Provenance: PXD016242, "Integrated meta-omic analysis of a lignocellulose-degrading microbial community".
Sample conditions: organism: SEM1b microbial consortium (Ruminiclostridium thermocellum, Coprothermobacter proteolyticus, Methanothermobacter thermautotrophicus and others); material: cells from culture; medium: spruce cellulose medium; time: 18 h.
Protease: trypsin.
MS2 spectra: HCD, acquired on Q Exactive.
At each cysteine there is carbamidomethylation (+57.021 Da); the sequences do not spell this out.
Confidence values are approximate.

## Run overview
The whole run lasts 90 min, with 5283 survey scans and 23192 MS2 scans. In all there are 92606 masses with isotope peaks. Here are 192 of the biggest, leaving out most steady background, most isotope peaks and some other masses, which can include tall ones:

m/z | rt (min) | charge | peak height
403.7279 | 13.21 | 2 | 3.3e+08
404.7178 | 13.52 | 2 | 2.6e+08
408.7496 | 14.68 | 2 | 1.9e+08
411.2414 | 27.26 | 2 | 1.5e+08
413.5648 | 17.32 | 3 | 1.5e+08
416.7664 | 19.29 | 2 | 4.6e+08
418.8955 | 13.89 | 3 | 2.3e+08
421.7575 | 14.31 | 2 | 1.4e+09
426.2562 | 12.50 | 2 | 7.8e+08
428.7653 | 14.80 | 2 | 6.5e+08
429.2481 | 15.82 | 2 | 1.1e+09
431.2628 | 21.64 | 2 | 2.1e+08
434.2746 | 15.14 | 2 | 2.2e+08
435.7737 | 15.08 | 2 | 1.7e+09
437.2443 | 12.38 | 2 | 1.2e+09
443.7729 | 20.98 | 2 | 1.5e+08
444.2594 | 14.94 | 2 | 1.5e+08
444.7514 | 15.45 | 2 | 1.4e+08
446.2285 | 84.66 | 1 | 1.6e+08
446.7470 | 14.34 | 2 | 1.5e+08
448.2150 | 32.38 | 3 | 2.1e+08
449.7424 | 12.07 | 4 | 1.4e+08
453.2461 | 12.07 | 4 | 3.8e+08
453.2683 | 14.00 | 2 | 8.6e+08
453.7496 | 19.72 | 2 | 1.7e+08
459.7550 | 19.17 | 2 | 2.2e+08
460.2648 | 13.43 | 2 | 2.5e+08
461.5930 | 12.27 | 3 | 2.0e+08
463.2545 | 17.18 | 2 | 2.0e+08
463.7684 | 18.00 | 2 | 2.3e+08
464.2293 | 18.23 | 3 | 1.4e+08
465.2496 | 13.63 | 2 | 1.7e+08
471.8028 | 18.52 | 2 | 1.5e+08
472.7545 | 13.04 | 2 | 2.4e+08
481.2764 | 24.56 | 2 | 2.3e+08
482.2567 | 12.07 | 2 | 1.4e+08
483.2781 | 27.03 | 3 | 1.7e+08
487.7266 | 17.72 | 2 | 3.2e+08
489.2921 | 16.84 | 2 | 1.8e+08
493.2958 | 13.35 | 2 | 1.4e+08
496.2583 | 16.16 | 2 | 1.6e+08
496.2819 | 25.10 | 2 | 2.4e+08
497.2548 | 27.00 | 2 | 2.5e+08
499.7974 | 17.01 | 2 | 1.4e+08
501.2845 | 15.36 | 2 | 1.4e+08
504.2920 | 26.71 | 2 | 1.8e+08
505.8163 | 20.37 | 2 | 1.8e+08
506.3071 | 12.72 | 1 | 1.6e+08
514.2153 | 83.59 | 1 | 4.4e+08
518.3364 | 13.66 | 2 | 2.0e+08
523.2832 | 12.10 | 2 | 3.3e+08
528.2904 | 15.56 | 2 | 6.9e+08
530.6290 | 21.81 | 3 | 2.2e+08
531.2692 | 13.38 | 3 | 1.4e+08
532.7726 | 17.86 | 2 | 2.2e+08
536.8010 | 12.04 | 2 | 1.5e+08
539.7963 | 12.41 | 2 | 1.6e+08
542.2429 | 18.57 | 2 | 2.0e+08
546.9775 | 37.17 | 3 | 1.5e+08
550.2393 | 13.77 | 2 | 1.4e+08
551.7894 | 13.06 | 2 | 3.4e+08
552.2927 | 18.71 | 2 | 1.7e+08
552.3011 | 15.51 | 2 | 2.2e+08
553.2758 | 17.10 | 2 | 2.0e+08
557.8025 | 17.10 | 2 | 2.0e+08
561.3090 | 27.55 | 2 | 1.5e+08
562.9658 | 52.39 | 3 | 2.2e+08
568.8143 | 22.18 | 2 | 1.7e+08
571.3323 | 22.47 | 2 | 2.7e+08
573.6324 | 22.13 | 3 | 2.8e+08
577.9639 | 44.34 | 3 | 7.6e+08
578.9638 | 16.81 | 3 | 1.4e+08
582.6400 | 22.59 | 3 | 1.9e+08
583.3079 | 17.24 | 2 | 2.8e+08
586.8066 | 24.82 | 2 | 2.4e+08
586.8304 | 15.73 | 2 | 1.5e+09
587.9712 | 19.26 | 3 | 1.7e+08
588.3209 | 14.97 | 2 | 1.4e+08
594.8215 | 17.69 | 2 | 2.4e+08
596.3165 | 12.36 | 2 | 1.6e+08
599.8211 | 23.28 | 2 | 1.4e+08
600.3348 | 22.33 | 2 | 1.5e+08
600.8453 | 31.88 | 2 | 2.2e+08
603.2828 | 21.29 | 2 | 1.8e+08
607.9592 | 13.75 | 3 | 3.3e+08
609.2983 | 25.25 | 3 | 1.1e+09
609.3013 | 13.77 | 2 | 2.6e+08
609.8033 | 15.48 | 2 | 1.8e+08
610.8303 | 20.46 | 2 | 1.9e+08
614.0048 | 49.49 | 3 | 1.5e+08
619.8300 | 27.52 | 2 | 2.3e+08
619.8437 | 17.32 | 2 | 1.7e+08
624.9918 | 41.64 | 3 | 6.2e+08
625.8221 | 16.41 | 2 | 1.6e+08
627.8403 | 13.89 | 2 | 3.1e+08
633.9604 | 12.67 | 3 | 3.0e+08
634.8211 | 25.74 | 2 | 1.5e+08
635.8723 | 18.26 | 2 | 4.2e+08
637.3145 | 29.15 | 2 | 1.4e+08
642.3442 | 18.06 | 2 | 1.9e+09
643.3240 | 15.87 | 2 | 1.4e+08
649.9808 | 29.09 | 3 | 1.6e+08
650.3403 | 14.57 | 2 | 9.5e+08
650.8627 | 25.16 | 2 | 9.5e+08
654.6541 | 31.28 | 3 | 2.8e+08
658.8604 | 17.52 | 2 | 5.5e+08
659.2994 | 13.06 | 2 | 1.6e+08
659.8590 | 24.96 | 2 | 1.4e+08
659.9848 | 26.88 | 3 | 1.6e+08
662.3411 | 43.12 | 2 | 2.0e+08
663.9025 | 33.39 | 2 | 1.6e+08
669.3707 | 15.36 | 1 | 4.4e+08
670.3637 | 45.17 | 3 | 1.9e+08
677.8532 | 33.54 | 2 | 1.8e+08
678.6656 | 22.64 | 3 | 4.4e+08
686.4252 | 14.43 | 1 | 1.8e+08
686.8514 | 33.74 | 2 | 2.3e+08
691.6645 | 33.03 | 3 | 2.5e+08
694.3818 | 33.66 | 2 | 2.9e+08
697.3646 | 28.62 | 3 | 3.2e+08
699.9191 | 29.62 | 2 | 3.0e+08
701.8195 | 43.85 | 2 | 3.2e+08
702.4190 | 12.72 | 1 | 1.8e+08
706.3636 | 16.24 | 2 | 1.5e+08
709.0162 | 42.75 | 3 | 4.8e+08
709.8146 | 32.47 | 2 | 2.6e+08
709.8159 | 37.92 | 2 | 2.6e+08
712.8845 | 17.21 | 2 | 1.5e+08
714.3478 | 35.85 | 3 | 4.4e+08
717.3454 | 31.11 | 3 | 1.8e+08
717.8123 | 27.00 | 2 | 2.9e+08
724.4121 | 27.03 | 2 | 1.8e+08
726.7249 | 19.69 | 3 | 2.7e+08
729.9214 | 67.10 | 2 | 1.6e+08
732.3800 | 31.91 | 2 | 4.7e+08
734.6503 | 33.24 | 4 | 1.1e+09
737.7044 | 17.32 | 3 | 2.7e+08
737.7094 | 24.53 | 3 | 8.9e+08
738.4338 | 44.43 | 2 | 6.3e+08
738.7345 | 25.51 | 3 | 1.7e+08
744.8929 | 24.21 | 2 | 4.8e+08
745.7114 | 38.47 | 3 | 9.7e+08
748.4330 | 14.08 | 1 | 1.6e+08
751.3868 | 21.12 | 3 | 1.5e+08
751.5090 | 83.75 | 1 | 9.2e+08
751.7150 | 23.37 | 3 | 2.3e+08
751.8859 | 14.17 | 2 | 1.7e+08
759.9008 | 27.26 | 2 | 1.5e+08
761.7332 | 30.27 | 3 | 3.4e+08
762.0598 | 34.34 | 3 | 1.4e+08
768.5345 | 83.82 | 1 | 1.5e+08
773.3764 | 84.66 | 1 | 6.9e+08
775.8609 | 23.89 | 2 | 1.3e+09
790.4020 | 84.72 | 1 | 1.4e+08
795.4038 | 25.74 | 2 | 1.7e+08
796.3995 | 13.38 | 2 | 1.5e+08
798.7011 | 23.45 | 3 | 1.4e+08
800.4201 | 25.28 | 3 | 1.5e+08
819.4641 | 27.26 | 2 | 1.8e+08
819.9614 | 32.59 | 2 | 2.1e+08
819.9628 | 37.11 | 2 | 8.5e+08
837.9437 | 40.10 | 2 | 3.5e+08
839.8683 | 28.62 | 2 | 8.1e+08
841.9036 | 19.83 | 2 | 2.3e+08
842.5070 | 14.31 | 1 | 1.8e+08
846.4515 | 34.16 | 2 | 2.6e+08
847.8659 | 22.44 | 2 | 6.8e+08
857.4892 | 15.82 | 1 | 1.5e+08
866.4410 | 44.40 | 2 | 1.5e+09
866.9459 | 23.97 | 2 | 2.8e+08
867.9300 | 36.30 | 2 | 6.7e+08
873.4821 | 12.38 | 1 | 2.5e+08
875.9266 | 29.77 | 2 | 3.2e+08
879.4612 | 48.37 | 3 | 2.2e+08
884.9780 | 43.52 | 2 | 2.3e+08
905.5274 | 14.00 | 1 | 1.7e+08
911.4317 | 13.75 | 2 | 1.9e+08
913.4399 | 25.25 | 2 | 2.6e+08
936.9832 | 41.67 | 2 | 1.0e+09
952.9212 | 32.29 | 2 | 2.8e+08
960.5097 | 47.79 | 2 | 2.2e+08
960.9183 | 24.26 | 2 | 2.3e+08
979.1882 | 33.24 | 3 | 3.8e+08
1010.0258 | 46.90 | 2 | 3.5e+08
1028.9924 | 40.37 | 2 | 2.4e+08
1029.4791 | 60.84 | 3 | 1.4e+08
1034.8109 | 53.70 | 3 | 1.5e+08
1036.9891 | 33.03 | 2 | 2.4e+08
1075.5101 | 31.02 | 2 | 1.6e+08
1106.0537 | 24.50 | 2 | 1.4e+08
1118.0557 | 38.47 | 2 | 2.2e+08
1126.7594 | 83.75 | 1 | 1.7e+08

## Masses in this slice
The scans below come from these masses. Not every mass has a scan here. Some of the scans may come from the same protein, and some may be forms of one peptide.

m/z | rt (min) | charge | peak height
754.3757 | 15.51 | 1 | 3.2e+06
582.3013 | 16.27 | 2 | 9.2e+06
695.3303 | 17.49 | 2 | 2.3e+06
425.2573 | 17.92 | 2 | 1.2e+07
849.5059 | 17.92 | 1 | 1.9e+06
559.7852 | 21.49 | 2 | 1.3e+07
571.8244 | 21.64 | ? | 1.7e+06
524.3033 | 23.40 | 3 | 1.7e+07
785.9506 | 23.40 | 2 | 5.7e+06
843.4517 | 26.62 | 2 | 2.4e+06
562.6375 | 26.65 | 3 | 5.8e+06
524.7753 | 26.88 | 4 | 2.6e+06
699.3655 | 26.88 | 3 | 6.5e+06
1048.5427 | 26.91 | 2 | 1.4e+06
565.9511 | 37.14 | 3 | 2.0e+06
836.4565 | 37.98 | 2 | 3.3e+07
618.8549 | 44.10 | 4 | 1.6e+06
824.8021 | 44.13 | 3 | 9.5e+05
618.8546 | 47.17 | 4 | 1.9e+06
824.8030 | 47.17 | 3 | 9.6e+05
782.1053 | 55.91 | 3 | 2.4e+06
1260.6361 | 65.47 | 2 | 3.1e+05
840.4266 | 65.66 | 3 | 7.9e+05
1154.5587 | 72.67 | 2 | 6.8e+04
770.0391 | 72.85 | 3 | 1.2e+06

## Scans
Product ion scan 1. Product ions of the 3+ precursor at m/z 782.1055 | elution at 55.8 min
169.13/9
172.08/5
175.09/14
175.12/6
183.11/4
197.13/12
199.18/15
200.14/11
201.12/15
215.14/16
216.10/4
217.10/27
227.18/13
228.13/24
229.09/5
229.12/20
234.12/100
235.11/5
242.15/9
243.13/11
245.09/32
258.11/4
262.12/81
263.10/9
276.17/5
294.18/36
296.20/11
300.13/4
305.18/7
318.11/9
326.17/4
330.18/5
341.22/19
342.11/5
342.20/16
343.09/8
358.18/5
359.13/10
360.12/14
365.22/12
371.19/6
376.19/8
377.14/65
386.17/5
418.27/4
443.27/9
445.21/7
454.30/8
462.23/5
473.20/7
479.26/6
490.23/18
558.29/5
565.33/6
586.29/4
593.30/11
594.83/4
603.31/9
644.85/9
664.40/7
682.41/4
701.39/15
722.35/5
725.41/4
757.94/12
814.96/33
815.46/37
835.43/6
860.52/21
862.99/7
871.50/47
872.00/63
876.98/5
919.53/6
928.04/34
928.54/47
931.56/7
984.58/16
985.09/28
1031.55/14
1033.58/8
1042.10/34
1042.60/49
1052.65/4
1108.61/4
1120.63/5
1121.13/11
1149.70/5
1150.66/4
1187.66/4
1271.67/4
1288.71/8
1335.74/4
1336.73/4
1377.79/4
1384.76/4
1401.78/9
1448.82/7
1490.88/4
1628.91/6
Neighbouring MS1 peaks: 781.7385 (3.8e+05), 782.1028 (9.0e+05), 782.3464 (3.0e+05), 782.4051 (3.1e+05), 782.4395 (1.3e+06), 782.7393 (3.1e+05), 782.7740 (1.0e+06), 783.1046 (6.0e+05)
Candidate: NFDLLLNIITRPVLENNAFK
Est. probability: 99%
Assigned peaks:
- a2, 234.12
- b2, 262.12
- b3, 377.14
- y15²⁺ M+1, 872.00
- y18²⁺ M+1, 1042.60
- y15²⁺, 871.50
- y16²⁺ M+1, 928.54
- y14²⁺ M+1, 815.46
- y2, 294.18
- y18²⁺, 1042.10
- y16²⁺, 928.04
- y14²⁺, 814.96
- b2-NH3, 245.09
- y17²⁺ M+1, 985.09
- internal-LN, 228.13
- internal-DL, 229.12
- internal-LLN, 341.22
- b4, 490.23
- internal-DLL, 342.20
- internal-IT, 215.14
- y17²⁺, 984.58
- y12²⁺, 701.39
- internal-DL-CO, 201.12
- internal-LL-CO, 199.18
- b3-NH3, 360.12
- y9, 1031.55
- internal-LL, 227.18
- y13²⁺, 757.94
- internal-PV, 197.13
- y3, 365.22
- internal-LE, 243.13
- y5, 593.30
- internal-LN-CO, 200.14
- b3-H2O, 359.13
- internal-PV-CO, 169.13
- y11²⁺, 644.85
- y12, 1401.78
- b5, 603.31
- internal-FD, 263.10
- internal-FDL, 376.19
- y11, 1288.71
- internal-LLLN, 454.30
- y18-NH3²⁺, 1033.58
- b4-NH3, 473.20
- y15-NH3²⁺, 862.99
- y4, 479.26
- y14, 1628.91
- y16-NH3²⁺, 919.53
- y7, 835.43
- y6, 722.35
- y4-NH3, 462.23
- internal-FD-CO, 235.11
- y2-H2O, 276.17
- internal-NN, 229.09
- internal-NNA, 300.13
- b5-NH3, 586.29
- y12-NH3, 1384.76
- y11-NH3, 1271.67
- y10, 1187.66
- y3²⁺, 183.11

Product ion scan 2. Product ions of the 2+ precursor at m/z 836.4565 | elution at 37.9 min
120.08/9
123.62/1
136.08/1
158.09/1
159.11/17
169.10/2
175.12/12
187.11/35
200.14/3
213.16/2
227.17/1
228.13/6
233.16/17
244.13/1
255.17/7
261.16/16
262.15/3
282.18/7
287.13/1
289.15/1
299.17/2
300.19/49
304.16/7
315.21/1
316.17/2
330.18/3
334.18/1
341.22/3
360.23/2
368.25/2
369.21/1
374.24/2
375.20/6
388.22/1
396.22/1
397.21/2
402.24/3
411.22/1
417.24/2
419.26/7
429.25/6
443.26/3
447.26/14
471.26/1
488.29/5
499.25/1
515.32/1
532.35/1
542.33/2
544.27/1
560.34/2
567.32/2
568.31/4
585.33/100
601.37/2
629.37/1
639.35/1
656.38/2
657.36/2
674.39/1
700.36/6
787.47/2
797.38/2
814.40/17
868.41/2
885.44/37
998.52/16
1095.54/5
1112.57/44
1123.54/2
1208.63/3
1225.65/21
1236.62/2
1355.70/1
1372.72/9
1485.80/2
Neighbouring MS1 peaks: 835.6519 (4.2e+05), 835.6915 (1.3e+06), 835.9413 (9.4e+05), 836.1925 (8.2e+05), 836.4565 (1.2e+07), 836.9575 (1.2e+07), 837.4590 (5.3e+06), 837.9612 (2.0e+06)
Candidate: unknown

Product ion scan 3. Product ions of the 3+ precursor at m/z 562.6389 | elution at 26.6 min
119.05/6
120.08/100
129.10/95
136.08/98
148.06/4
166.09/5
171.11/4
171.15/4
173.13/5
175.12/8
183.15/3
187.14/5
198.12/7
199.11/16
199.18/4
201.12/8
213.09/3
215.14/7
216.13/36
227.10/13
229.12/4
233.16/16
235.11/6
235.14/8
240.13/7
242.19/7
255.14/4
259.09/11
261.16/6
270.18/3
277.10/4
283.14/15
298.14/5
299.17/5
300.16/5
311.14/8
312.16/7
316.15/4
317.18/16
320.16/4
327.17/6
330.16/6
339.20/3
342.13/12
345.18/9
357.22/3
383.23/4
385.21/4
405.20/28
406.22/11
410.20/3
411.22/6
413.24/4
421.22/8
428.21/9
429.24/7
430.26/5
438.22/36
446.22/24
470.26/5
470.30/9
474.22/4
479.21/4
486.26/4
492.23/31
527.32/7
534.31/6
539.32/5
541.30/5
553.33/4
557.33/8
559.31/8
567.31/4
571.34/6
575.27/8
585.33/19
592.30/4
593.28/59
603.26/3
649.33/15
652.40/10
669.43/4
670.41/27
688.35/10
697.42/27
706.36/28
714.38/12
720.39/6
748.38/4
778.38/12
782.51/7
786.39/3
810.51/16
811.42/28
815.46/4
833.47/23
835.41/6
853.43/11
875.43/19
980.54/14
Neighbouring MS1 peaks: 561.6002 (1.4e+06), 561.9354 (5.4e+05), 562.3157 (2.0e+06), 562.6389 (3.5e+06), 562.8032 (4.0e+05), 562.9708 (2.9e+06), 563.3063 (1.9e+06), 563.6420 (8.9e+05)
Candidate: IKLDTVYFLTSKEE
Est. probability: 98%
Assigned peaks:
- imm. F, 120.08
- imm. Y, 136.08
- y5, 593.28
- internal-SK, 216.13
- y4, 492.23
- y3, 405.20
- y6, 706.36
- b6, 670.41
- internal-TSKE, 446.22
- b7, 833.47
- internal-TSK, 317.18
- internal-FL-CO, 233.16
- internal-YF-CO, 283.14
- b8, 980.54
- y7, 853.43
- y2-H2O, 259.09
- b6-H2O, 652.40
- y6-H2O, 688.35
- internal-SKE, 345.18
- b4, 470.30
- internal-YF, 311.14
- internal-TV, 201.12
- y5-H2O, 575.27
- internal-SK-H2O, 198.12
- internal-LDT-H2O, 312.16
- internal-LDTV, 429.24
- b2, 242.19
- internal-LT, 215.14
- y7-H2O, 835.41
- internal-SKE-H2O, 327.17
- internal-FL, 261.16
- internal-LDT, 330.16
- b5, 571.34
- internal-DTV-H2O, 298.14
- internal-LTSK, 430.26
- internal-TV-CO, 173.13
- internal-LT-CO, 187.14
- internal-TSK-H2O, 299.17
- internal-LD, 229.12
- b7-H2O, 815.46
- internal-DTVY, 479.21
- b5-H2O, 553.33
- y1, 148.06
- internal-DTV, 316.15
- y2, 277.10
- y4-H2O, 474.22
Likely co-fragmented peptide: KVGIELGIPEDIVM[+15.9949]R, 3+, precursor 562.32. Ions: y1 175.12, y3 421.22, b5 527.32, y4 534.31, y5 649.33, b7 697.42, y6 778.38, b8 810.51, y7 875.43

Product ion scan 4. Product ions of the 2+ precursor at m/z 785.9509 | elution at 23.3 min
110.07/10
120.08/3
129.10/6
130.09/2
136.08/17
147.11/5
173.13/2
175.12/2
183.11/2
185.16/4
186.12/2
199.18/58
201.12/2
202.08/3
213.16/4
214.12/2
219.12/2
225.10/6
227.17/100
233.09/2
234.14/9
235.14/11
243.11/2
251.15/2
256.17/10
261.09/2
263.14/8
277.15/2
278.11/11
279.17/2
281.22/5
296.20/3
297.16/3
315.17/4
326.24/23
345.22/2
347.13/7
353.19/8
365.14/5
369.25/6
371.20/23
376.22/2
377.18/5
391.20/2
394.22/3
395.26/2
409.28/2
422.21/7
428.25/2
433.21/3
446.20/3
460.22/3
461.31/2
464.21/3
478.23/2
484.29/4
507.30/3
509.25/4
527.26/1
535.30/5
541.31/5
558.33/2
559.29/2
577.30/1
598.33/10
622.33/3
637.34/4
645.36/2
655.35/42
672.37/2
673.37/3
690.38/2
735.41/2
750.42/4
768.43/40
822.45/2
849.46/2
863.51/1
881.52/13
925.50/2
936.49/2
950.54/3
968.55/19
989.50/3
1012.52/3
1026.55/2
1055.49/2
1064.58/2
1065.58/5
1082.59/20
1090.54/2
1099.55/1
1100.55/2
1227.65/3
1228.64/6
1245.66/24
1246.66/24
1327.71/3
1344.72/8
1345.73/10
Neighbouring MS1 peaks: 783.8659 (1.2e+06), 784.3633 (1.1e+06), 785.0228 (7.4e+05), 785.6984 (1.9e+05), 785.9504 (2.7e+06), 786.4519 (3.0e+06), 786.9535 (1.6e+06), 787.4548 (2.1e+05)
Candidate: LLVYNSILGGGLHSK
Est. probability: 99%
Assigned peaks:
- b2, 227.17
- a2, 199.18
- y7, 655.35
- y8, 768.43
- y12 M+1, 1246.66
- y12, 1245.66
- y3, 371.20
- b3, 326.24
- y11, 1082.59
- y10, 968.55
- imm. Y, 136.08
- y9, 881.52
- internal-YN, 278.11
- internal-VY-CO, 235.14
- y6, 598.33
- y13 M+1, 1345.73
- imm. H, 110.07
- y2, 234.14
- y3-H2O, 353.19
- y13, 1344.72
- internal-VY, 263.14
- internal-YNS-H2O, 347.13
- y1-H2O, 129.10
- internal-HS, 225.10
- y11-NH3, 1065.58
- internal-YNS, 365.14
- internal-VYN, 377.18
- y5, 541.31
- y1, 147.11
- internal-LV-CO, 185.16
- internal-LV, 213.16
- y7-H2O, 637.34
- internal-NSI, 315.17
- y8-H2O, 750.42
- y4, 484.29
- internal-NSI-H2O, 297.16
- y12-H2O, 1227.65
- internal-VYNS, 464.21
- internal-NS, 202.08
- y10-H2O, 950.54
- y11-H2O, 1064.58
- internal-LVY, 376.22
- internal-SI, 201.12
- internal-NSIL, 428.25
- internal-LH, 251.15
- y1-NH3, 130.09
- b6-H2O, 672.37
- internal-SI-H2O, 183.11
- internal-YNSI, 478.23
- b6, 690.38
- internal-SI-CO, 173.13
- y9-H2O, 863.51

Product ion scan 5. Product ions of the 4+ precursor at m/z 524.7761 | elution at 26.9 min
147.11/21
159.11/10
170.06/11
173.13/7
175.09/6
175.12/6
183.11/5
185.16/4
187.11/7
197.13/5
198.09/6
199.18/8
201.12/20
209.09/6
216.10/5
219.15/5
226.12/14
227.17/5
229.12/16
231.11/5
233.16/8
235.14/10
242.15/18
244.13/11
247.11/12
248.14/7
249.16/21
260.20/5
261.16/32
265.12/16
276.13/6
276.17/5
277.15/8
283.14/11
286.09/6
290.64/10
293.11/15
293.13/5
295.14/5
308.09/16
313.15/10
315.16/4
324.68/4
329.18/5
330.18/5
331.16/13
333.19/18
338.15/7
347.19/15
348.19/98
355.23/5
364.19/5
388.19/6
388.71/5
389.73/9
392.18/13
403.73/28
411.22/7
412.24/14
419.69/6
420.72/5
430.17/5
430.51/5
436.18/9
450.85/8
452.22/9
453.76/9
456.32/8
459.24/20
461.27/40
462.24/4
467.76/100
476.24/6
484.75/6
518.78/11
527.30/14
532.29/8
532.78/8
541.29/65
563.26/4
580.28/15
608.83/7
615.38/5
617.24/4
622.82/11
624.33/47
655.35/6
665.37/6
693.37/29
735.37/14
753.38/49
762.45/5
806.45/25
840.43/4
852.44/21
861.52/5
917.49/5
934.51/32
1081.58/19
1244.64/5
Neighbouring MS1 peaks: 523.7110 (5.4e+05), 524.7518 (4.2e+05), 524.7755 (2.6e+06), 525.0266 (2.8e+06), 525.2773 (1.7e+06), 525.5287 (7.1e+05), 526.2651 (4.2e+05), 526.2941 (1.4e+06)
Candidate: KGEHQIIQFYVEYISNK
Est. probability: 99%
Assigned peaks:
- b8²⁺, 467.76
- y3, 348.19
- b9²⁺, 541.29
- y6, 753.38
- y5, 624.33
- y4, 461.27
- b8, 934.51
- y2, 261.16
- b6, 693.37
- b7²⁺, 403.73
- b7, 806.45
- y1, 147.11
- internal-YI-CO, 249.16
- y7, 852.44
- internal-IS, 201.12
- b8-NH3²⁺, 459.24
- b9, 1081.58
- internal-QI, 242.15
- internal-VE, 229.12
- internal-EY-CO, 265.12
- b6²⁺, 347.19
- b5, 580.28
- internal-EY, 293.11
- y6-H2O, 735.37
- y3-NH3, 331.16
- internal-YVE, 392.18
- y2-NH3, 244.13
- b10²⁺, 622.82
- b5²⁺, 290.64
- b4, 452.22
- b9-NH3²⁺, 532.78
- b9-H2O²⁺, 532.29
- internal-YI, 277.15
- internal-II-CO, 199.18
- internal-IS-CO, 173.13
- internal-QF-CO, 248.14
- a6, 665.37
- internal-QF, 276.13
- internal-IS-H2O, 183.11
- b10, 1244.64
- internal-QII, 355.23
- b8-NH3, 917.49
- internal-II, 227.17
- internal-YIS, 364.19
- y3-H2O, 330.18
- b3, 315.16
- b5-NH3, 563.26

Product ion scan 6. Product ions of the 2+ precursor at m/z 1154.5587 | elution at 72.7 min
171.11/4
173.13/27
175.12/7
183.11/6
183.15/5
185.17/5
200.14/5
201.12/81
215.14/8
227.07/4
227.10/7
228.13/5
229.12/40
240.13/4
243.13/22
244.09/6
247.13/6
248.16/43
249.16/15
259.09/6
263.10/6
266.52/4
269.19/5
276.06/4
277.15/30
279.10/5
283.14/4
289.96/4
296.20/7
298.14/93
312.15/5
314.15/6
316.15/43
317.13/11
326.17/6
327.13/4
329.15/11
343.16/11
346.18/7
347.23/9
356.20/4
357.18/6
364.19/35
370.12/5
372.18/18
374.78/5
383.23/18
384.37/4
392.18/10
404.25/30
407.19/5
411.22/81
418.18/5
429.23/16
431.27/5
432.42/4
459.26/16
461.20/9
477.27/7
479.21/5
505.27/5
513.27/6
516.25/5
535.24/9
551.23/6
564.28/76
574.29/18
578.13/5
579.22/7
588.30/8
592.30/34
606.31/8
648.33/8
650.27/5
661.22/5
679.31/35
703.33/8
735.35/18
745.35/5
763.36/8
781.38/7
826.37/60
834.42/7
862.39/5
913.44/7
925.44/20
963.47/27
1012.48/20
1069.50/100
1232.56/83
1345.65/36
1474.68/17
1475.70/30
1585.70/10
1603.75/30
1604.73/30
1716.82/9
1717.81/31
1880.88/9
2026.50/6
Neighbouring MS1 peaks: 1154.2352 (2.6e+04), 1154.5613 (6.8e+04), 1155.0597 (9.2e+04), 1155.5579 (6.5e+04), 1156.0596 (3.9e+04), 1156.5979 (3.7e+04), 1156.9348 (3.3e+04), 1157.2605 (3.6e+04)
Candidate: DISLYLEELYGSVFDCGVTK
Est. probability: 99%
Assigned peaks:
- y10, 1069.50
- b3-H2O, 298.14
- y11, 1232.56
- a2, 201.12
- b4-H2O, 411.22
- y5, 564.28
- y7, 826.37
- b3, 316.15
- y2, 248.16
- b2, 229.12
- y12, 1345.65
- internal-SLY, 364.19
- y6, 679.31
- b5, 592.30
- y13 M+1, 1475.70
- internal-LY, 277.15
- y4, 404.25
- b8, 963.47
- internal-LE, 243.13
- y9, 1012.48
- y8, 925.44
- internal-LEE, 372.18
- b5-H2O, 574.29
- y13, 1474.68
- b4, 429.23
- internal-LY-CO, 249.16
- internal-CGV, 317.13
- y14-H2O, 1585.70
- y3, 347.23
- y15, 1716.82
- internal-YLEE, 535.24
- internal-LE-CO, 215.14
- internal-ISLY, 477.27
- internal-SLY-H2O, 346.18
- b7, 834.42
- internal-FD, 263.10
- internal-EE, 259.09
- internal-CGVT, 418.18
- internal-YGSV, 407.19
- internal-DC, 276.06

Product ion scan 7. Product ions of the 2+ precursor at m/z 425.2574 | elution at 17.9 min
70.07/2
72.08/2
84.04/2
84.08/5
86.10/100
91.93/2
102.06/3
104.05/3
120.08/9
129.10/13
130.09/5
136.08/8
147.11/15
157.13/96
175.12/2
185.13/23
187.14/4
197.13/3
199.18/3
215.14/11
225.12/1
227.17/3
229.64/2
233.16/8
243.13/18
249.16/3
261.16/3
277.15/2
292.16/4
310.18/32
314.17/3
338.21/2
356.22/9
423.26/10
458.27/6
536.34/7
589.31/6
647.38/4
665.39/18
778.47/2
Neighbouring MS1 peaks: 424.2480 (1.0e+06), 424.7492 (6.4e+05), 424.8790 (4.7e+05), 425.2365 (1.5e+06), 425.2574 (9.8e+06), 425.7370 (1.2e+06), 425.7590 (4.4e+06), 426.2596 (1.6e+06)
Candidate: ALEIIYK
Est. probability: 99%
Assigned peaks:
- imm. L/I, 86.10
- a2, 157.13
- y2, 310.18
- b2, 185.13
- internal-LE, 243.13
- y5, 665.39
- y1, 147.11
- y1-H2O, 129.10
- internal-LE-CO, 215.14
- y3, 423.26
- internal-LEI, 356.22
- imm. Y, 136.08
- y4, 536.34
- imm. K-NH3, 84.08
- y1-NH3, 130.09
- y5-H2O, 647.38
- y2-H2O, 292.16
- internal-II-CO, 199.18
- b3, 314.17
- imm. E, 102.06
- internal-II, 227.17
- internal-IY-CO, 249.16
- internal-LEI-H2O, 338.21
- y6, 778.47
- internal-IY, 277.15
- imm. E-H2O, 84.04
- internal-LE-H2O, 225.12

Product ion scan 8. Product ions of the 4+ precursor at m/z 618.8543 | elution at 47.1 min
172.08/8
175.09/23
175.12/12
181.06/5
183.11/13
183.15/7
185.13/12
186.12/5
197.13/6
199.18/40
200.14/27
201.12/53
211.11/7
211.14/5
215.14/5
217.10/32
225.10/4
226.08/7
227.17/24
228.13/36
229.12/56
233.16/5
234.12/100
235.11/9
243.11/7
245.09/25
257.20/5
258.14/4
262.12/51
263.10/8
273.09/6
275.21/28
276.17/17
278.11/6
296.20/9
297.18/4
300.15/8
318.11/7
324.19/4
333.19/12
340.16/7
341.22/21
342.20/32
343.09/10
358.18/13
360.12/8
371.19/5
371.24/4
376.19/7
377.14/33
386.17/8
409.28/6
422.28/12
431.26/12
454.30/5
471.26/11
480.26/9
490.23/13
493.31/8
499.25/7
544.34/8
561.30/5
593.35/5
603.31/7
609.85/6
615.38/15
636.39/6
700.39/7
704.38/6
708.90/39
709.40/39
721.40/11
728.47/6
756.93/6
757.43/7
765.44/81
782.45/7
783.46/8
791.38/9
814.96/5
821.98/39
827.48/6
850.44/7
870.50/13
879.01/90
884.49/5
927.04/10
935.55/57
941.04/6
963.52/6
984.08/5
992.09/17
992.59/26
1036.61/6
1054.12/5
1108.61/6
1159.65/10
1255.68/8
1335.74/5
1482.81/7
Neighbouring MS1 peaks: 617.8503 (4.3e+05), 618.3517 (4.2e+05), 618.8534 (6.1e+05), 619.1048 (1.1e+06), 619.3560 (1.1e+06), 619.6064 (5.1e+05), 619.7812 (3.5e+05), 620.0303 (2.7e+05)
Compared with scan 1, the neutral mass is about 128.09 Da heavier. The peaks in common include that scan's b2, b3, b4 and b5. Moved by the same mass: scan 1's y2 to 422.28 (y3 here), y3 to 493.31 (y4 here), y5 to 721.40 (y6 here), y6 to 850.44 (y7 here), y7 to 963.52 (y8 here).
Candidate: NFDLLLNIITRPVLENNAFKK
Est. probability: 99%
Assigned peaks:
- a2, 234.12
- y15²⁺, 879.01
- y13²⁺, 765.44
- y16²⁺, 935.55
- internal-DL, 229.12
- internal-DL-CO, 201.12
- b2, 262.12
- internal-LL-CO, 199.18
- y12²⁺ M+1, 709.40
- y14²⁺, 821.98
- y12²⁺, 708.90
- internal-LN, 228.13
- b3, 377.14
- internal-DLL, 342.20
- y2, 275.21
- internal-LN-CO, 200.14
- y17²⁺ M+1, 992.59
- b2-NH3, 245.09
- internal-LL, 227.17
- internal-LLN, 341.22
- y17²⁺, 992.09
- internal-FK, 276.17
- b4, 490.23
- y15-NH3²⁺, 870.50
- y3, 422.28
- y6, 721.40
- y10, 1159.65
- y16-NH3²⁺, 927.04
- internal-FD-CO, 235.11
- b3-NH3, 360.12
- internal-FD, 263.10
- y4, 493.31
- b5, 603.31
- y13-NH3²⁺ M+1, 757.43
- y7, 850.44
- y12-NH3²⁺, 700.39
- internal-FDL, 376.19
- y13-NH3²⁺, 756.93
- internal-PV, 197.13
- y8, 963.52
- internal-LLLN, 454.30
- internal-IT, 215.14
- y2-H2O, 257.20
- internal-ITR, 371.24

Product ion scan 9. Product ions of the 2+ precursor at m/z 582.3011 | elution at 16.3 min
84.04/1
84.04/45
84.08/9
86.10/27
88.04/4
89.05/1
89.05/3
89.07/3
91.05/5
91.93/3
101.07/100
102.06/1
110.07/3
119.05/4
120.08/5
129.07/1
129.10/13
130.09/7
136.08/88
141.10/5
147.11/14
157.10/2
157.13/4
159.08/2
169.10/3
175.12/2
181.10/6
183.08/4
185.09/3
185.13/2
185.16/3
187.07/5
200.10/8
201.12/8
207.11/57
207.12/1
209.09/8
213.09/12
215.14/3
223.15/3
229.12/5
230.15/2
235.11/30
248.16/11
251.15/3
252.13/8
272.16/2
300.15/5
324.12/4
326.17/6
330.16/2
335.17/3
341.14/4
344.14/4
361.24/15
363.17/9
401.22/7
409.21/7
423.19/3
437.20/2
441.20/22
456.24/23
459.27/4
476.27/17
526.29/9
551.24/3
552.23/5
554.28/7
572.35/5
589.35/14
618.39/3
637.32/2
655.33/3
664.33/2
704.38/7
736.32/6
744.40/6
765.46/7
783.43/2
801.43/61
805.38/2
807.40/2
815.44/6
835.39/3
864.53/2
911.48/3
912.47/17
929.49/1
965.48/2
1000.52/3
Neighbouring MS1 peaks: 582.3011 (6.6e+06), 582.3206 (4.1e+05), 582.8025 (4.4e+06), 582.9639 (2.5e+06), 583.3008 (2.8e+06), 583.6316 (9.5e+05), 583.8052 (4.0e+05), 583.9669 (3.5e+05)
Candidate: YAQPDIDLTK
Est. probability: 99%
Assigned peaks:
- imm. Q, 101.07
- imm. Y, 136.08
- y7, 801.43
- a2, 207.11
- imm. Q-NH3, 84.04
- b2, 235.11
- imm. L/I, 86.10
- y8-H2O²⁺, 456.24
- internal-PDID, 441.20
- y4, 476.27
- y3, 361.24
- y1, 147.11
- y5, 589.35
- y1-H2O, 129.10
- internal-PD, 213.09
- y2, 248.16
- b3, 363.17
- imm. K-NH3, 84.08
- internal-DI-CO, 201.12
- internal-AQ, 200.10
- y6, 704.38
- internal-PDIDL, 554.28
- y1-NH3, 130.09
- y7²⁺, 401.22
- internal-PDI, 326.17
- internal-DI, 229.12
- imm. D, 88.04
- internal-DID, 344.14
- internal-QPD, 341.14
- internal-PDIDLT, 655.33
- y9, 1000.52
- y8-H2O, 911.48
- internal-LT, 215.14
- internal-PD-CO, 185.09
- a3, 335.17
- y2-H2O, 230.15
- internal-DLT, 330.16
- y7-H2O, 783.43
- y8, 929.49
Likely co-fragmented peptide: HIGPDTDVPAGDIGVGAR, 3+, precursor 582.96. Ions: y1 175.12, b2 251.15, y5 459.27, y6 572.35, b7 736.32, y8 744.40, y9 815.44, b8 835.39

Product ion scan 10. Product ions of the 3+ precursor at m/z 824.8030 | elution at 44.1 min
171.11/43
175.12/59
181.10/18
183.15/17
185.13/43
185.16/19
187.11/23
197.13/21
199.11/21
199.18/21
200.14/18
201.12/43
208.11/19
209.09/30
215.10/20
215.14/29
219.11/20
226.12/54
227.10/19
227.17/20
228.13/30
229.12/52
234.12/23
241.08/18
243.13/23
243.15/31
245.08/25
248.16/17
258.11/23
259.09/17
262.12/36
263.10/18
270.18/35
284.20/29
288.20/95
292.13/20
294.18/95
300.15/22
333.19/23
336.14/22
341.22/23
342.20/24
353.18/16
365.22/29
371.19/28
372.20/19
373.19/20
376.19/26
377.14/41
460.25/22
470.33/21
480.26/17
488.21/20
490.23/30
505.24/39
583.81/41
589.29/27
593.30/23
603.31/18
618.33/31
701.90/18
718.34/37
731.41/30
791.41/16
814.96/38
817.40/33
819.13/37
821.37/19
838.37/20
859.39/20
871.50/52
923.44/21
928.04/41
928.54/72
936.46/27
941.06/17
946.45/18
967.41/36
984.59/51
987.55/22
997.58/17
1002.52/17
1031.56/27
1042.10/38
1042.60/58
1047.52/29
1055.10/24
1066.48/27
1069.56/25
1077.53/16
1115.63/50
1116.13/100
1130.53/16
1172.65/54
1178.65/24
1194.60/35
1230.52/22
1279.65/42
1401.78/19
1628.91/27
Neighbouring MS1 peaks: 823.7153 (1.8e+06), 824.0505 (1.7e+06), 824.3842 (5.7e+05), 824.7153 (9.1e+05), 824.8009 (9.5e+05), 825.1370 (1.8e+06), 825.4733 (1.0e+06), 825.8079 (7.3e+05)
Relative to scan 1, the neutral mass is about 128.09 Da heavier. Recurring here: that scan's y9, y12, y14, y14²⁺, y15²⁺, y16²⁺, y17²⁺ and y18²⁺. Shifted by that mass: scan 1's b3 to 505.24 (b4 here), b4 to 618.33 (b5 here), b5 to 731.41 (b6 here).
Candidate: KNFDLLLNIITRPVLENNAFK
Est. probability: 99%
Assigned peaks:
- y19²⁺ M+1, 1116.13
- y2, 294.18
- y16²⁺ M+1, 928.54
- y18²⁺ M+1, 1042.60
- b2-NH3, 226.12
- y20²⁺, 1172.65
- y15²⁺, 871.50
- y17²⁺, 984.59
- y19²⁺, 1115.63
- internal-NFD, 377.14
- y16²⁺, 928.04
- b4, 505.24
- y14²⁺, 814.96
- y18²⁺, 1042.10
- parent-NH3³⁺, 819.13
- b2, 243.15
- b5, 618.33
- internal-NFDL, 490.23
- b6, 731.41
- y3, 365.22
- y14, 1628.91
- y9, 1031.56
- internal-FDL, 376.19
- internal-DLL, 342.20
- y5, 593.30
- internal-LLN, 341.22
- b4-NH3, 488.21
- b3-NH3, 373.19
- b3-H2O, 372.20
- y12, 1401.78
- b17²⁺, 997.58
Likely co-fragmented peptide: VALVFLCDAYDEEEVEEGDIR, 3+, precursor 824.38. Ions: b2 171.11, y1 175.12, b3 284.20, y2 288.20, y4 460.25, y5 589.29, y6 718.34, y7 817.40, y8 946.45

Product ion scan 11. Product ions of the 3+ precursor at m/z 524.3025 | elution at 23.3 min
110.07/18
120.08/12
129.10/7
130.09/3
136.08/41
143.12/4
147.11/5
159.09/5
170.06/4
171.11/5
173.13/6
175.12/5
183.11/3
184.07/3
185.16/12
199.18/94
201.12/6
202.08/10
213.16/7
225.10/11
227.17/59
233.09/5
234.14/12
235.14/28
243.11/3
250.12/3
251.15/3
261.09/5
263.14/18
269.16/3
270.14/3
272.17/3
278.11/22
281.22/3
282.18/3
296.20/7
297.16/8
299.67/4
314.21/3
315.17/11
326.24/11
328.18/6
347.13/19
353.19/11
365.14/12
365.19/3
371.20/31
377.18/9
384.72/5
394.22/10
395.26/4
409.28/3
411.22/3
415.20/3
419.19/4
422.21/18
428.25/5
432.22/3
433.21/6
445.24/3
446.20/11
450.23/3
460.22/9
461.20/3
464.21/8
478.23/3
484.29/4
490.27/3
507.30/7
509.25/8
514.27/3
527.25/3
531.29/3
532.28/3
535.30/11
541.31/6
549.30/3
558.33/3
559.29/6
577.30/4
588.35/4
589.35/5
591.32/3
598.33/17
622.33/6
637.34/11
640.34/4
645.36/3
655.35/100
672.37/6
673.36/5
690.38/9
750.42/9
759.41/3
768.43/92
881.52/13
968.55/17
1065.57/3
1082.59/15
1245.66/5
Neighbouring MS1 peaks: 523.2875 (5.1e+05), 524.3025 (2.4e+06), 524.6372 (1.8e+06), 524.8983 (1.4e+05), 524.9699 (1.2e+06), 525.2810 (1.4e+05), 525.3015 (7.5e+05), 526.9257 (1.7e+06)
The same neutral mass as scan 4, at another charge and at about the same time. Recurring here: scan 4's y5, y6, y7, y8, y9, y10, y11 and y12.
Candidate: LLVYNSILGGGLHSK
Est. probability: 99%
Assigned peaks:
- y7, 655.35
- a2, 199.18
- y8, 768.43
- b2, 227.17
- imm. Y, 136.08
- y3, 371.20
- internal-VY-CO, 235.14
- internal-YN, 278.11
- internal-YNS-H2O, 347.13
- internal-VY, 263.14
- imm. H, 110.07
- y10, 968.55
- y6, 598.33
- y11, 1082.59
- y9, 881.52
- internal-YNS, 365.14
- y2, 234.14
- internal-LV-CO, 185.16
- y7-H2O, 637.34
- b3, 326.24
- internal-NSI, 315.17
- internal-HS, 225.10
- y3-H2O, 353.19
- internal-NS, 202.08
- b6, 690.38
- y8-H2O, 750.42
- internal-VYN, 377.18
- internal-VYNS, 464.21
- internal-NSI-H2O, 297.16
- y1-H2O, 129.10
- internal-LV, 213.16
- internal-SIL-H2O, 296.20
- b6-H2O, 672.37
- internal-SI-CO, 173.13
- y5, 541.31
- y7²⁺, 328.18
- internal-SI, 201.12
- y8²⁺, 384.72
- y1, 147.11
- internal-LG, 171.11
- b6-NH3, 673.36
- y12, 1245.66
- internal-NSIL, 428.25
- internal-LG-CO, 143.12
- y4, 484.29
- y6²⁺, 299.67
- y1-NH3, 130.09
- internal-NS-H2O, 184.07
- internal-SIL, 314.21
- y11-NH3, 1065.57
- internal-LH, 251.15
- internal-YNSI, 478.23
- internal-YN-CO, 250.12
- internal-GGLH, 365.19
- internal-SI-H2O, 183.11
- internal-LVYN, 490.27

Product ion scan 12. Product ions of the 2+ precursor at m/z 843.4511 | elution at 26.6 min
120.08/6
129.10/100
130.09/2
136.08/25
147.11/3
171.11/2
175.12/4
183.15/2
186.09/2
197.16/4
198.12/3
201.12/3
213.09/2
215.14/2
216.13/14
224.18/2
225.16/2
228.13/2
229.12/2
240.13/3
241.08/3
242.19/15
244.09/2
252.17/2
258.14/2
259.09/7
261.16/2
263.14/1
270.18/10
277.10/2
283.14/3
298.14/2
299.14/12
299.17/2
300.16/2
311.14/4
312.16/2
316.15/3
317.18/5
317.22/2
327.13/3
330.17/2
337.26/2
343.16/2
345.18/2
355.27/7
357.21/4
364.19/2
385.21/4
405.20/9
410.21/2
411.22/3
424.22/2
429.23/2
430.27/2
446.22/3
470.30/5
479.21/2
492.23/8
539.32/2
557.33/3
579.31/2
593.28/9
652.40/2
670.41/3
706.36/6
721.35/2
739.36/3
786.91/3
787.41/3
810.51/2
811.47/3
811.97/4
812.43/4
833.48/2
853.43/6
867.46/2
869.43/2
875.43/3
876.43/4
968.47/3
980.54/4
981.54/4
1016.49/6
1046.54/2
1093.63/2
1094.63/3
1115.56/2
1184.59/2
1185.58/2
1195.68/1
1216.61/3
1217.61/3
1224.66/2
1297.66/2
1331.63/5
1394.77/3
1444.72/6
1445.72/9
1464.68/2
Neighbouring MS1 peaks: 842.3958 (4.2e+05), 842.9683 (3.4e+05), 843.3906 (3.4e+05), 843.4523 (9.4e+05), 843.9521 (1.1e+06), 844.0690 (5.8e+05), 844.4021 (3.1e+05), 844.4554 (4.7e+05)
The same neutral mass as scan 3, at another charge and at about the same time. The peaks in common include that scan's b7, b8, y2, y3, y4, y5, y6 and y7.
Candidate: IKLDTVYFLTSKEE
Est. probability: 99%
Assigned peaks:
- imm. Y, 136.08
- b2, 242.19
- y5, 593.28
- y12 M+1, 1445.72
- y3, 405.20
- y4, 492.23
- y2-H2O, 259.09
- b3, 355.27
- y6, 706.36
- y12, 1444.72
- imm. F, 120.08
- y8, 1016.49
- y7, 853.43
- b4, 470.30
- internal-TSK, 317.18
- y11, 1331.63
- b8 M+1, 981.54
- b8, 980.54
- internal-KLD, 357.21
- internal-TSKE, 446.22
- y13²⁺ M+1, 787.41
- y10 M+1, 1217.61
- y10, 1216.61
- b6, 670.41
- internal-DTV, 316.15
- y13²⁺, 786.91
- internal-LDT-H2O, 312.16
- b3-H2O, 337.26
- internal-SKE, 345.18
- internal-DTV-H2O, 298.14
- b2-NH3, 225.16
- internal-DTVY, 479.21
- y9, 1115.56
- internal-LDT, 330.17
- b9, 1093.63
- b7, 833.48
- b2-H2O, 224.18
- internal-LDTV, 429.23
- internal-LTSK, 430.27
- y2, 277.10
- b6-H2O, 652.40
- internal-YFL, 424.22
- internal-VYF, 410.21
- internal-TVY, 364.19
- internal-TSK-H2O, 299.17

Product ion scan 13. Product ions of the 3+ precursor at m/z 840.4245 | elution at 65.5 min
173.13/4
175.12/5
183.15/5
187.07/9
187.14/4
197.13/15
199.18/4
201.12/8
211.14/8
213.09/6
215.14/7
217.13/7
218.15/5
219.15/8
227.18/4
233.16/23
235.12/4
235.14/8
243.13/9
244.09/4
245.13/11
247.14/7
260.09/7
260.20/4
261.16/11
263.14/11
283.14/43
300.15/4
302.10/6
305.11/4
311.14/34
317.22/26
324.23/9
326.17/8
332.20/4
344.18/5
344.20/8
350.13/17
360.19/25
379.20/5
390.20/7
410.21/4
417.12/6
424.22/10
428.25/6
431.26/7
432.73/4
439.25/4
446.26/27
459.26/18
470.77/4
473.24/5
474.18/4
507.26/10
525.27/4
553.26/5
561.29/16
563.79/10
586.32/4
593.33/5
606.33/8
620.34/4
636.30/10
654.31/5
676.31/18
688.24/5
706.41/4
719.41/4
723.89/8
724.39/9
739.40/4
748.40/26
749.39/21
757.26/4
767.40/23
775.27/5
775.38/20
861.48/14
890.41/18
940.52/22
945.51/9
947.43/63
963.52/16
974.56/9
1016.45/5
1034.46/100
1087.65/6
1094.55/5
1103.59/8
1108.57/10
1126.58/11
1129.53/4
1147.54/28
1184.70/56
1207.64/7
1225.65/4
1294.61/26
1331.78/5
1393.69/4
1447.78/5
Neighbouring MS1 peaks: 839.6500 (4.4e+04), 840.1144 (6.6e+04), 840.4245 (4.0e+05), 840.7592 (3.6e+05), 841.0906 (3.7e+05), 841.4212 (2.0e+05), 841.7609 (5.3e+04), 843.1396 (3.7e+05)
Candidate: YFLETLPVYVFISGDVDDEGIK
Est. probability: 99%
Assigned peaks:
- y10, 1034.46
- y9, 947.43
- a2, 283.14
- b2, 311.14
- y11, 1147.54
- y4, 446.26
- y3, 317.22
- y12, 1294.61
- internal-PVY, 360.19
- internal-FL-CO, 233.16
- b6, 767.40
- b6-H2O, 749.39
- y7, 775.38
- y6, 676.31
- y8, 890.41
- internal-PVYV, 459.26
- y5, 561.29
- b8, 963.52
- internal-PV, 197.13
- internal-FL, 261.16
- internal-VY, 263.14
- b9, 1126.58
- b3, 424.22
- b9-H2O, 1108.57
- b5-H2O, 636.30
- internal-LE, 243.13
- b8-H2O, 945.51
- internal-EG, 187.07
- internal-PVYVF, 606.33
- internal-LP, 211.14
- internal-VF-CO, 219.15
- internal-VY-CO, 235.14
- internal-IS, 201.12
- internal-SGD, 260.09
- internal-FLE, 390.20
- internal-VF, 247.14
- b10-H2O, 1207.64
- internal-TL, 215.14
- y4-H2O, 428.25
- internal-DDEG, 417.12
- internal-DEG, 302.10
- y10-H2O, 1016.45
- b5, 654.31
- b4, 553.26
- internal-LP-CO, 183.15
- internal-TL-CO, 187.14
- y13, 1393.69
- internal-EGI, 300.15
- y11-H2O, 1129.53
- a6, 739.40
- b10, 1225.65
- internal-YVF, 410.21
- y2, 260.20
- internal-PVYVFI, 719.41
- a4, 525.27
- internal-IS-CO, 173.13

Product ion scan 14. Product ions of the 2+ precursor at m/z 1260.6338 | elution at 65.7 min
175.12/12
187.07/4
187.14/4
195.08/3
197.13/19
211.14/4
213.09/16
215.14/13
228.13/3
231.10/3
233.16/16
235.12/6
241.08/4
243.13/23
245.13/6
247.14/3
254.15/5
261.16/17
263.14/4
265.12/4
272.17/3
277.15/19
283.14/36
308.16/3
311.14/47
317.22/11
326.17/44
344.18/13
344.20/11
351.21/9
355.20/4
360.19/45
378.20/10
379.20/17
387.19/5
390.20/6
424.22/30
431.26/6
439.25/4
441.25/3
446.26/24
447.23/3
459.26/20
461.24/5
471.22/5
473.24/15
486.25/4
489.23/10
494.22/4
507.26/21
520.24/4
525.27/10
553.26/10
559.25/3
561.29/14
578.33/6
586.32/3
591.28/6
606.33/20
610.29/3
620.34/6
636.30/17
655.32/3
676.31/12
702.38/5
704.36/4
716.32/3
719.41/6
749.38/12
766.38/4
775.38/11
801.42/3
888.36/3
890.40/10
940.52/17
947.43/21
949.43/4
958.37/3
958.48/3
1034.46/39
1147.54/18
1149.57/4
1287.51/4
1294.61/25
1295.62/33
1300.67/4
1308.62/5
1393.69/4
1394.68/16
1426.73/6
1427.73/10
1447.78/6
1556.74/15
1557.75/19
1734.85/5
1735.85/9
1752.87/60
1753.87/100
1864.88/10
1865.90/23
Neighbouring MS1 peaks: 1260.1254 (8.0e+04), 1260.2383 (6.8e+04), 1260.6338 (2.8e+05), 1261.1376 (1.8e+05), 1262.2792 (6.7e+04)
Candidate: YFLETLPVYVFISGDVDDEGIK at M+1
Est. probability: 99%
Assigned peaks:
- y16 M+1, 1753.87
- y16, 1752.87
- b2, 311.14
- internal-PVY, 360.19
- internal-LET-H2O, 326.17
- y10, 1034.46
- a2, 283.14
- y12 M+1, 1295.62
- b3, 424.22
- y12, 1294.61
- y4, 446.26
- y9, 947.43
- internal-PVYV, 459.26
- internal-PVYVF, 606.33
- y14 M+1, 1557.75
- y11, 1147.54
- b5-H2O, 636.30
- y13 M+1, 1394.68
- y14, 1556.74
- y5, 561.29
- internal-LET, 344.18
- y6, 676.31
- b6-H2O, 749.38
- y3, 317.22
- y7, 775.38
- a4, 525.27
- y8, 890.40
- b4, 553.26
- y16-NH3, 1735.85
- internal-PVYVFI, 719.41
- internal-FLE, 390.20
- y16-H2O, 1734.85
- y13, 1393.69

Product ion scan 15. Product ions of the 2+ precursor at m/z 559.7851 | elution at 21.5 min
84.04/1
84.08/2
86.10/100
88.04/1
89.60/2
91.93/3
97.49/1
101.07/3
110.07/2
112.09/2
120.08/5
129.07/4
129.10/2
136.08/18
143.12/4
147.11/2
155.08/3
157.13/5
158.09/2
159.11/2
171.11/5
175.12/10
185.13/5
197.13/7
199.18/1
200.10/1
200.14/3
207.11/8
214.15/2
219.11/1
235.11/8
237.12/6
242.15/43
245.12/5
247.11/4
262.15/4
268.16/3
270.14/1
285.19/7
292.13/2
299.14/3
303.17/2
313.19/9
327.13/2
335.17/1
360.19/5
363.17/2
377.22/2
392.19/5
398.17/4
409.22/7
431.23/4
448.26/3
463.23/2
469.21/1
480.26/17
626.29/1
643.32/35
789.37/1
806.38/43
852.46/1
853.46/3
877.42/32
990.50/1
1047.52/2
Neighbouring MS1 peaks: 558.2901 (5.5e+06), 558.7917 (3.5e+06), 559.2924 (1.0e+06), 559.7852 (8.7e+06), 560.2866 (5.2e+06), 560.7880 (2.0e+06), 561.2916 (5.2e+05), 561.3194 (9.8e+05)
Candidate: AGLAYYAFSR
Est. probability: 99%
Assigned peaks:
- imm. L/I, 86.10
- b3, 242.15
- y6, 806.38
- y5, 643.32
- y7, 877.42
- imm. Y, 136.08
- y4, 480.26
- y1, 175.12
- b4, 313.19
- internal-AY, 235.11
- internal-AY-CO, 207.11
- y3, 409.22
- a4, 285.19
- internal-LA-CO, 157.13
- internal-GL, 171.11
- y2-NH3, 245.12
- imm. F, 120.08
- internal-LA, 185.13
- y3-NH3, 392.19
- internal-GL-CO, 143.12
- y2, 262.15
- b2, 129.07
- internal-AYY, 398.17
- internal-YY-CO, 299.14
- a2, 101.07
- a3, 214.15
- internal-YY, 327.13
- imm. R-NH3, 112.09
- y1-NH3, 158.09
- y9, 1047.52
- y4-NH3, 463.23
- internal-AF, 219.11
- y5-NH3, 626.29
- y8, 990.50
- internal-AYYA, 469.21

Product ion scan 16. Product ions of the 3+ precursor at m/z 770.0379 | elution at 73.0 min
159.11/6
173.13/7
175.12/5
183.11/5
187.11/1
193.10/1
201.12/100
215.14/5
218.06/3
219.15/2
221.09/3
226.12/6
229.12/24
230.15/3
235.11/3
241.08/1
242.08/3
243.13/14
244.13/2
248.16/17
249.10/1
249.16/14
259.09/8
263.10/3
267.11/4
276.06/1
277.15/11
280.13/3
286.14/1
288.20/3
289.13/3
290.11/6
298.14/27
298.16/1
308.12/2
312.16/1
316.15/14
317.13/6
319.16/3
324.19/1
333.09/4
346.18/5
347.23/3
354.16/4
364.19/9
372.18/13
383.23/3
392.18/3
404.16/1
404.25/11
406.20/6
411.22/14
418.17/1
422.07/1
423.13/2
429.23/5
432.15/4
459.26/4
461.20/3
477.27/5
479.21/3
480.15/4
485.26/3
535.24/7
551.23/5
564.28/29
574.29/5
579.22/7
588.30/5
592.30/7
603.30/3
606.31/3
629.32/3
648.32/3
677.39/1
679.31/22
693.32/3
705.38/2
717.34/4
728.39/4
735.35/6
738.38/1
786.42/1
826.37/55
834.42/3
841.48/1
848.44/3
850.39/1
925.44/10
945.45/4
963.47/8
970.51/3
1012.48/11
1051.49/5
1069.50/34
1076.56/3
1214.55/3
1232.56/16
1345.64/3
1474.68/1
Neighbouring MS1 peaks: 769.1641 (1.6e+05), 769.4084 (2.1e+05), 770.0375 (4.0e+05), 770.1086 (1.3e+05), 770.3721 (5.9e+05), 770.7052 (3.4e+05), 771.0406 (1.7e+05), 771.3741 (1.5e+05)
Same neutral mass as scan 6, at another charge and at about the same time. Shared peaks include scan 6's y6, y7, y8, y9, y10, y11, y12 and y13.
Candidate: DISLYLEELYGSVFDCGVTK
Est. probability: 99%
Assigned peaks:
- a2, 201.12
- y7, 826.37
- y10, 1069.50
- y5, 564.28
- b3-H2O, 298.14
- b2, 229.12
- y6, 679.31
- y2, 248.16
- y11, 1232.56
- internal-LY-CO, 249.16
- b3, 316.15
- internal-LE, 243.13
- b4-H2O, 411.22
- internal-LEE, 372.18
- internal-LY, 277.15
- y4, 404.25
- y9, 1012.48
- y8, 925.44
- internal-SLY, 364.19
- b8, 963.47
- internal-EE, 259.09
- b5, 592.30
- internal-YLEE, 535.24
- internal-GSV-H2O, 226.12
- internal-YLE, 406.20
- internal-CGV, 317.13
- internal-YGS-H2O, 290.11
- internal-SV-CO, 159.11
- internal-LE-CO, 215.14
- b4, 429.23
- internal-SLY-H2O, 346.18
- internal-ISLY, 477.27
- b5-H2O, 574.29
- y10-H2O, 1051.49
- internal-LEE-H2O, 354.16
- internal-FDCG, 480.15
- internal-DCG, 333.09
- b8-H2O, 945.45
- internal-DCGV, 432.15
- y12, 1345.64
- y11-H2O, 1214.55
- internal-YG, 221.09
- internal-FD-CO, 235.11
- y3, 347.23
- internal-CG, 218.06
- b7, 834.42
- y2-H2O, 230.15
- internal-LEEL, 485.26
- internal-FD, 263.10
- b9, 1076.56
- b6, 705.38
- internal-FDC, 423.13
- internal-YGS, 308.12
- internal-GSV, 244.13
- internal-EE-H2O, 241.08
- a6, 677.39
- internal-YG-CO, 193.10
- internal-SV, 187.11
- y13, 1474.68
- internal-CGVT, 418.17
- internal-DC, 276.06

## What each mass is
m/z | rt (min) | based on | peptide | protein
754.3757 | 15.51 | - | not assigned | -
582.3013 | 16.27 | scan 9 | YAQPDIDLTK | Peptidase M16 domain protein (A3DE39)
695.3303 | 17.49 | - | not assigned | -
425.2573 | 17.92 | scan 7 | ALEIIYK | Peptidase M16 domain protein (A3DE39)
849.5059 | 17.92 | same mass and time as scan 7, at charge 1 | ALEIIYK | Peptidase M16 domain protein (A3DE39)
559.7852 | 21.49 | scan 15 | AGLAYYAFSR | Peptidase M16 domain protein (A3DE39)
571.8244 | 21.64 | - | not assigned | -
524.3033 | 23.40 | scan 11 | LLVYNSILGGGLHSK | Peptidase M16 domain protein (A3DE39)
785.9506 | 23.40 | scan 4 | LLVYNSILGGGLHSK | Peptidase M16 domain protein (A3DE39)
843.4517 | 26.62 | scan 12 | IKLDTVYFLTSKEE | Peptidase M16 domain protein (A3DE39)
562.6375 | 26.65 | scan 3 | IKLDTVYFLTSKEE | Peptidase M16 domain protein (A3DE39)
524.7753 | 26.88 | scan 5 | KGEHQIIQFYVEYISNK | Peptidase M16 domain protein (A3DE39)
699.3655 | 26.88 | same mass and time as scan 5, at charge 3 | KGEHQIIQFYVEYISNK | Peptidase M16 domain protein (A3DE39)
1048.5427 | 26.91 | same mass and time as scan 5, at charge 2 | KGEHQIIQFYVEYISNK | Peptidase M16 domain protein (A3DE39)
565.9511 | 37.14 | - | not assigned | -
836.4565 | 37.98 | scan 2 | not assigned | -
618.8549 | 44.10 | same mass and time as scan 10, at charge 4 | KNFDLLLNIITRPVLENNAFK | Peptidase M16 domain protein (A3DE39)
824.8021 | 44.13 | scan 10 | KNFDLLLNIITRPVLENNAFK | Peptidase M16 domain protein (A3DE39)
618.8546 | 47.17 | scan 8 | NFDLLLNIITRPVLENNAFKK | Peptidase M16 domain protein (A3DE39)
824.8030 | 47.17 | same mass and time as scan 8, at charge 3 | NFDLLLNIITRPVLENNAFKK | Peptidase M16 domain protein (A3DE39)
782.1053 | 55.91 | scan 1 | NFDLLLNIITRPVLENNAFK | Peptidase M16 domain protein (A3DE39)
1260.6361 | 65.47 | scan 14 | YFLETLPVYVFISGDVDDEGIK at M+1 | Peptidase M16 domain protein (A3DE39)
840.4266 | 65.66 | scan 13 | YFLETLPVYVFISGDVDDEGIK | Peptidase M16 domain protein (A3DE39)
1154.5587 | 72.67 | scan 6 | DISLYLEELYGSVFDCGVTK | Peptidase M16 domain protein (A3DE39)
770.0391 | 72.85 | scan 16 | DISLYLEELYGSVFDCGVTK | Peptidase M16 domain protein (A3DE39)

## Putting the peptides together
- Scans 1, 3, 4, 5, 6, 7, 8, 9, 10, 11, 12, 13, 14, 15 and 16: 11 peptides of Peptidase M16 domain protein (Cthe_0986, A3DE39, Acetivibrio thermocellus). These scans cover residues 69-137, 201-222, 283-297, 306-315, 337-343 and 417-430 of its 430 residues.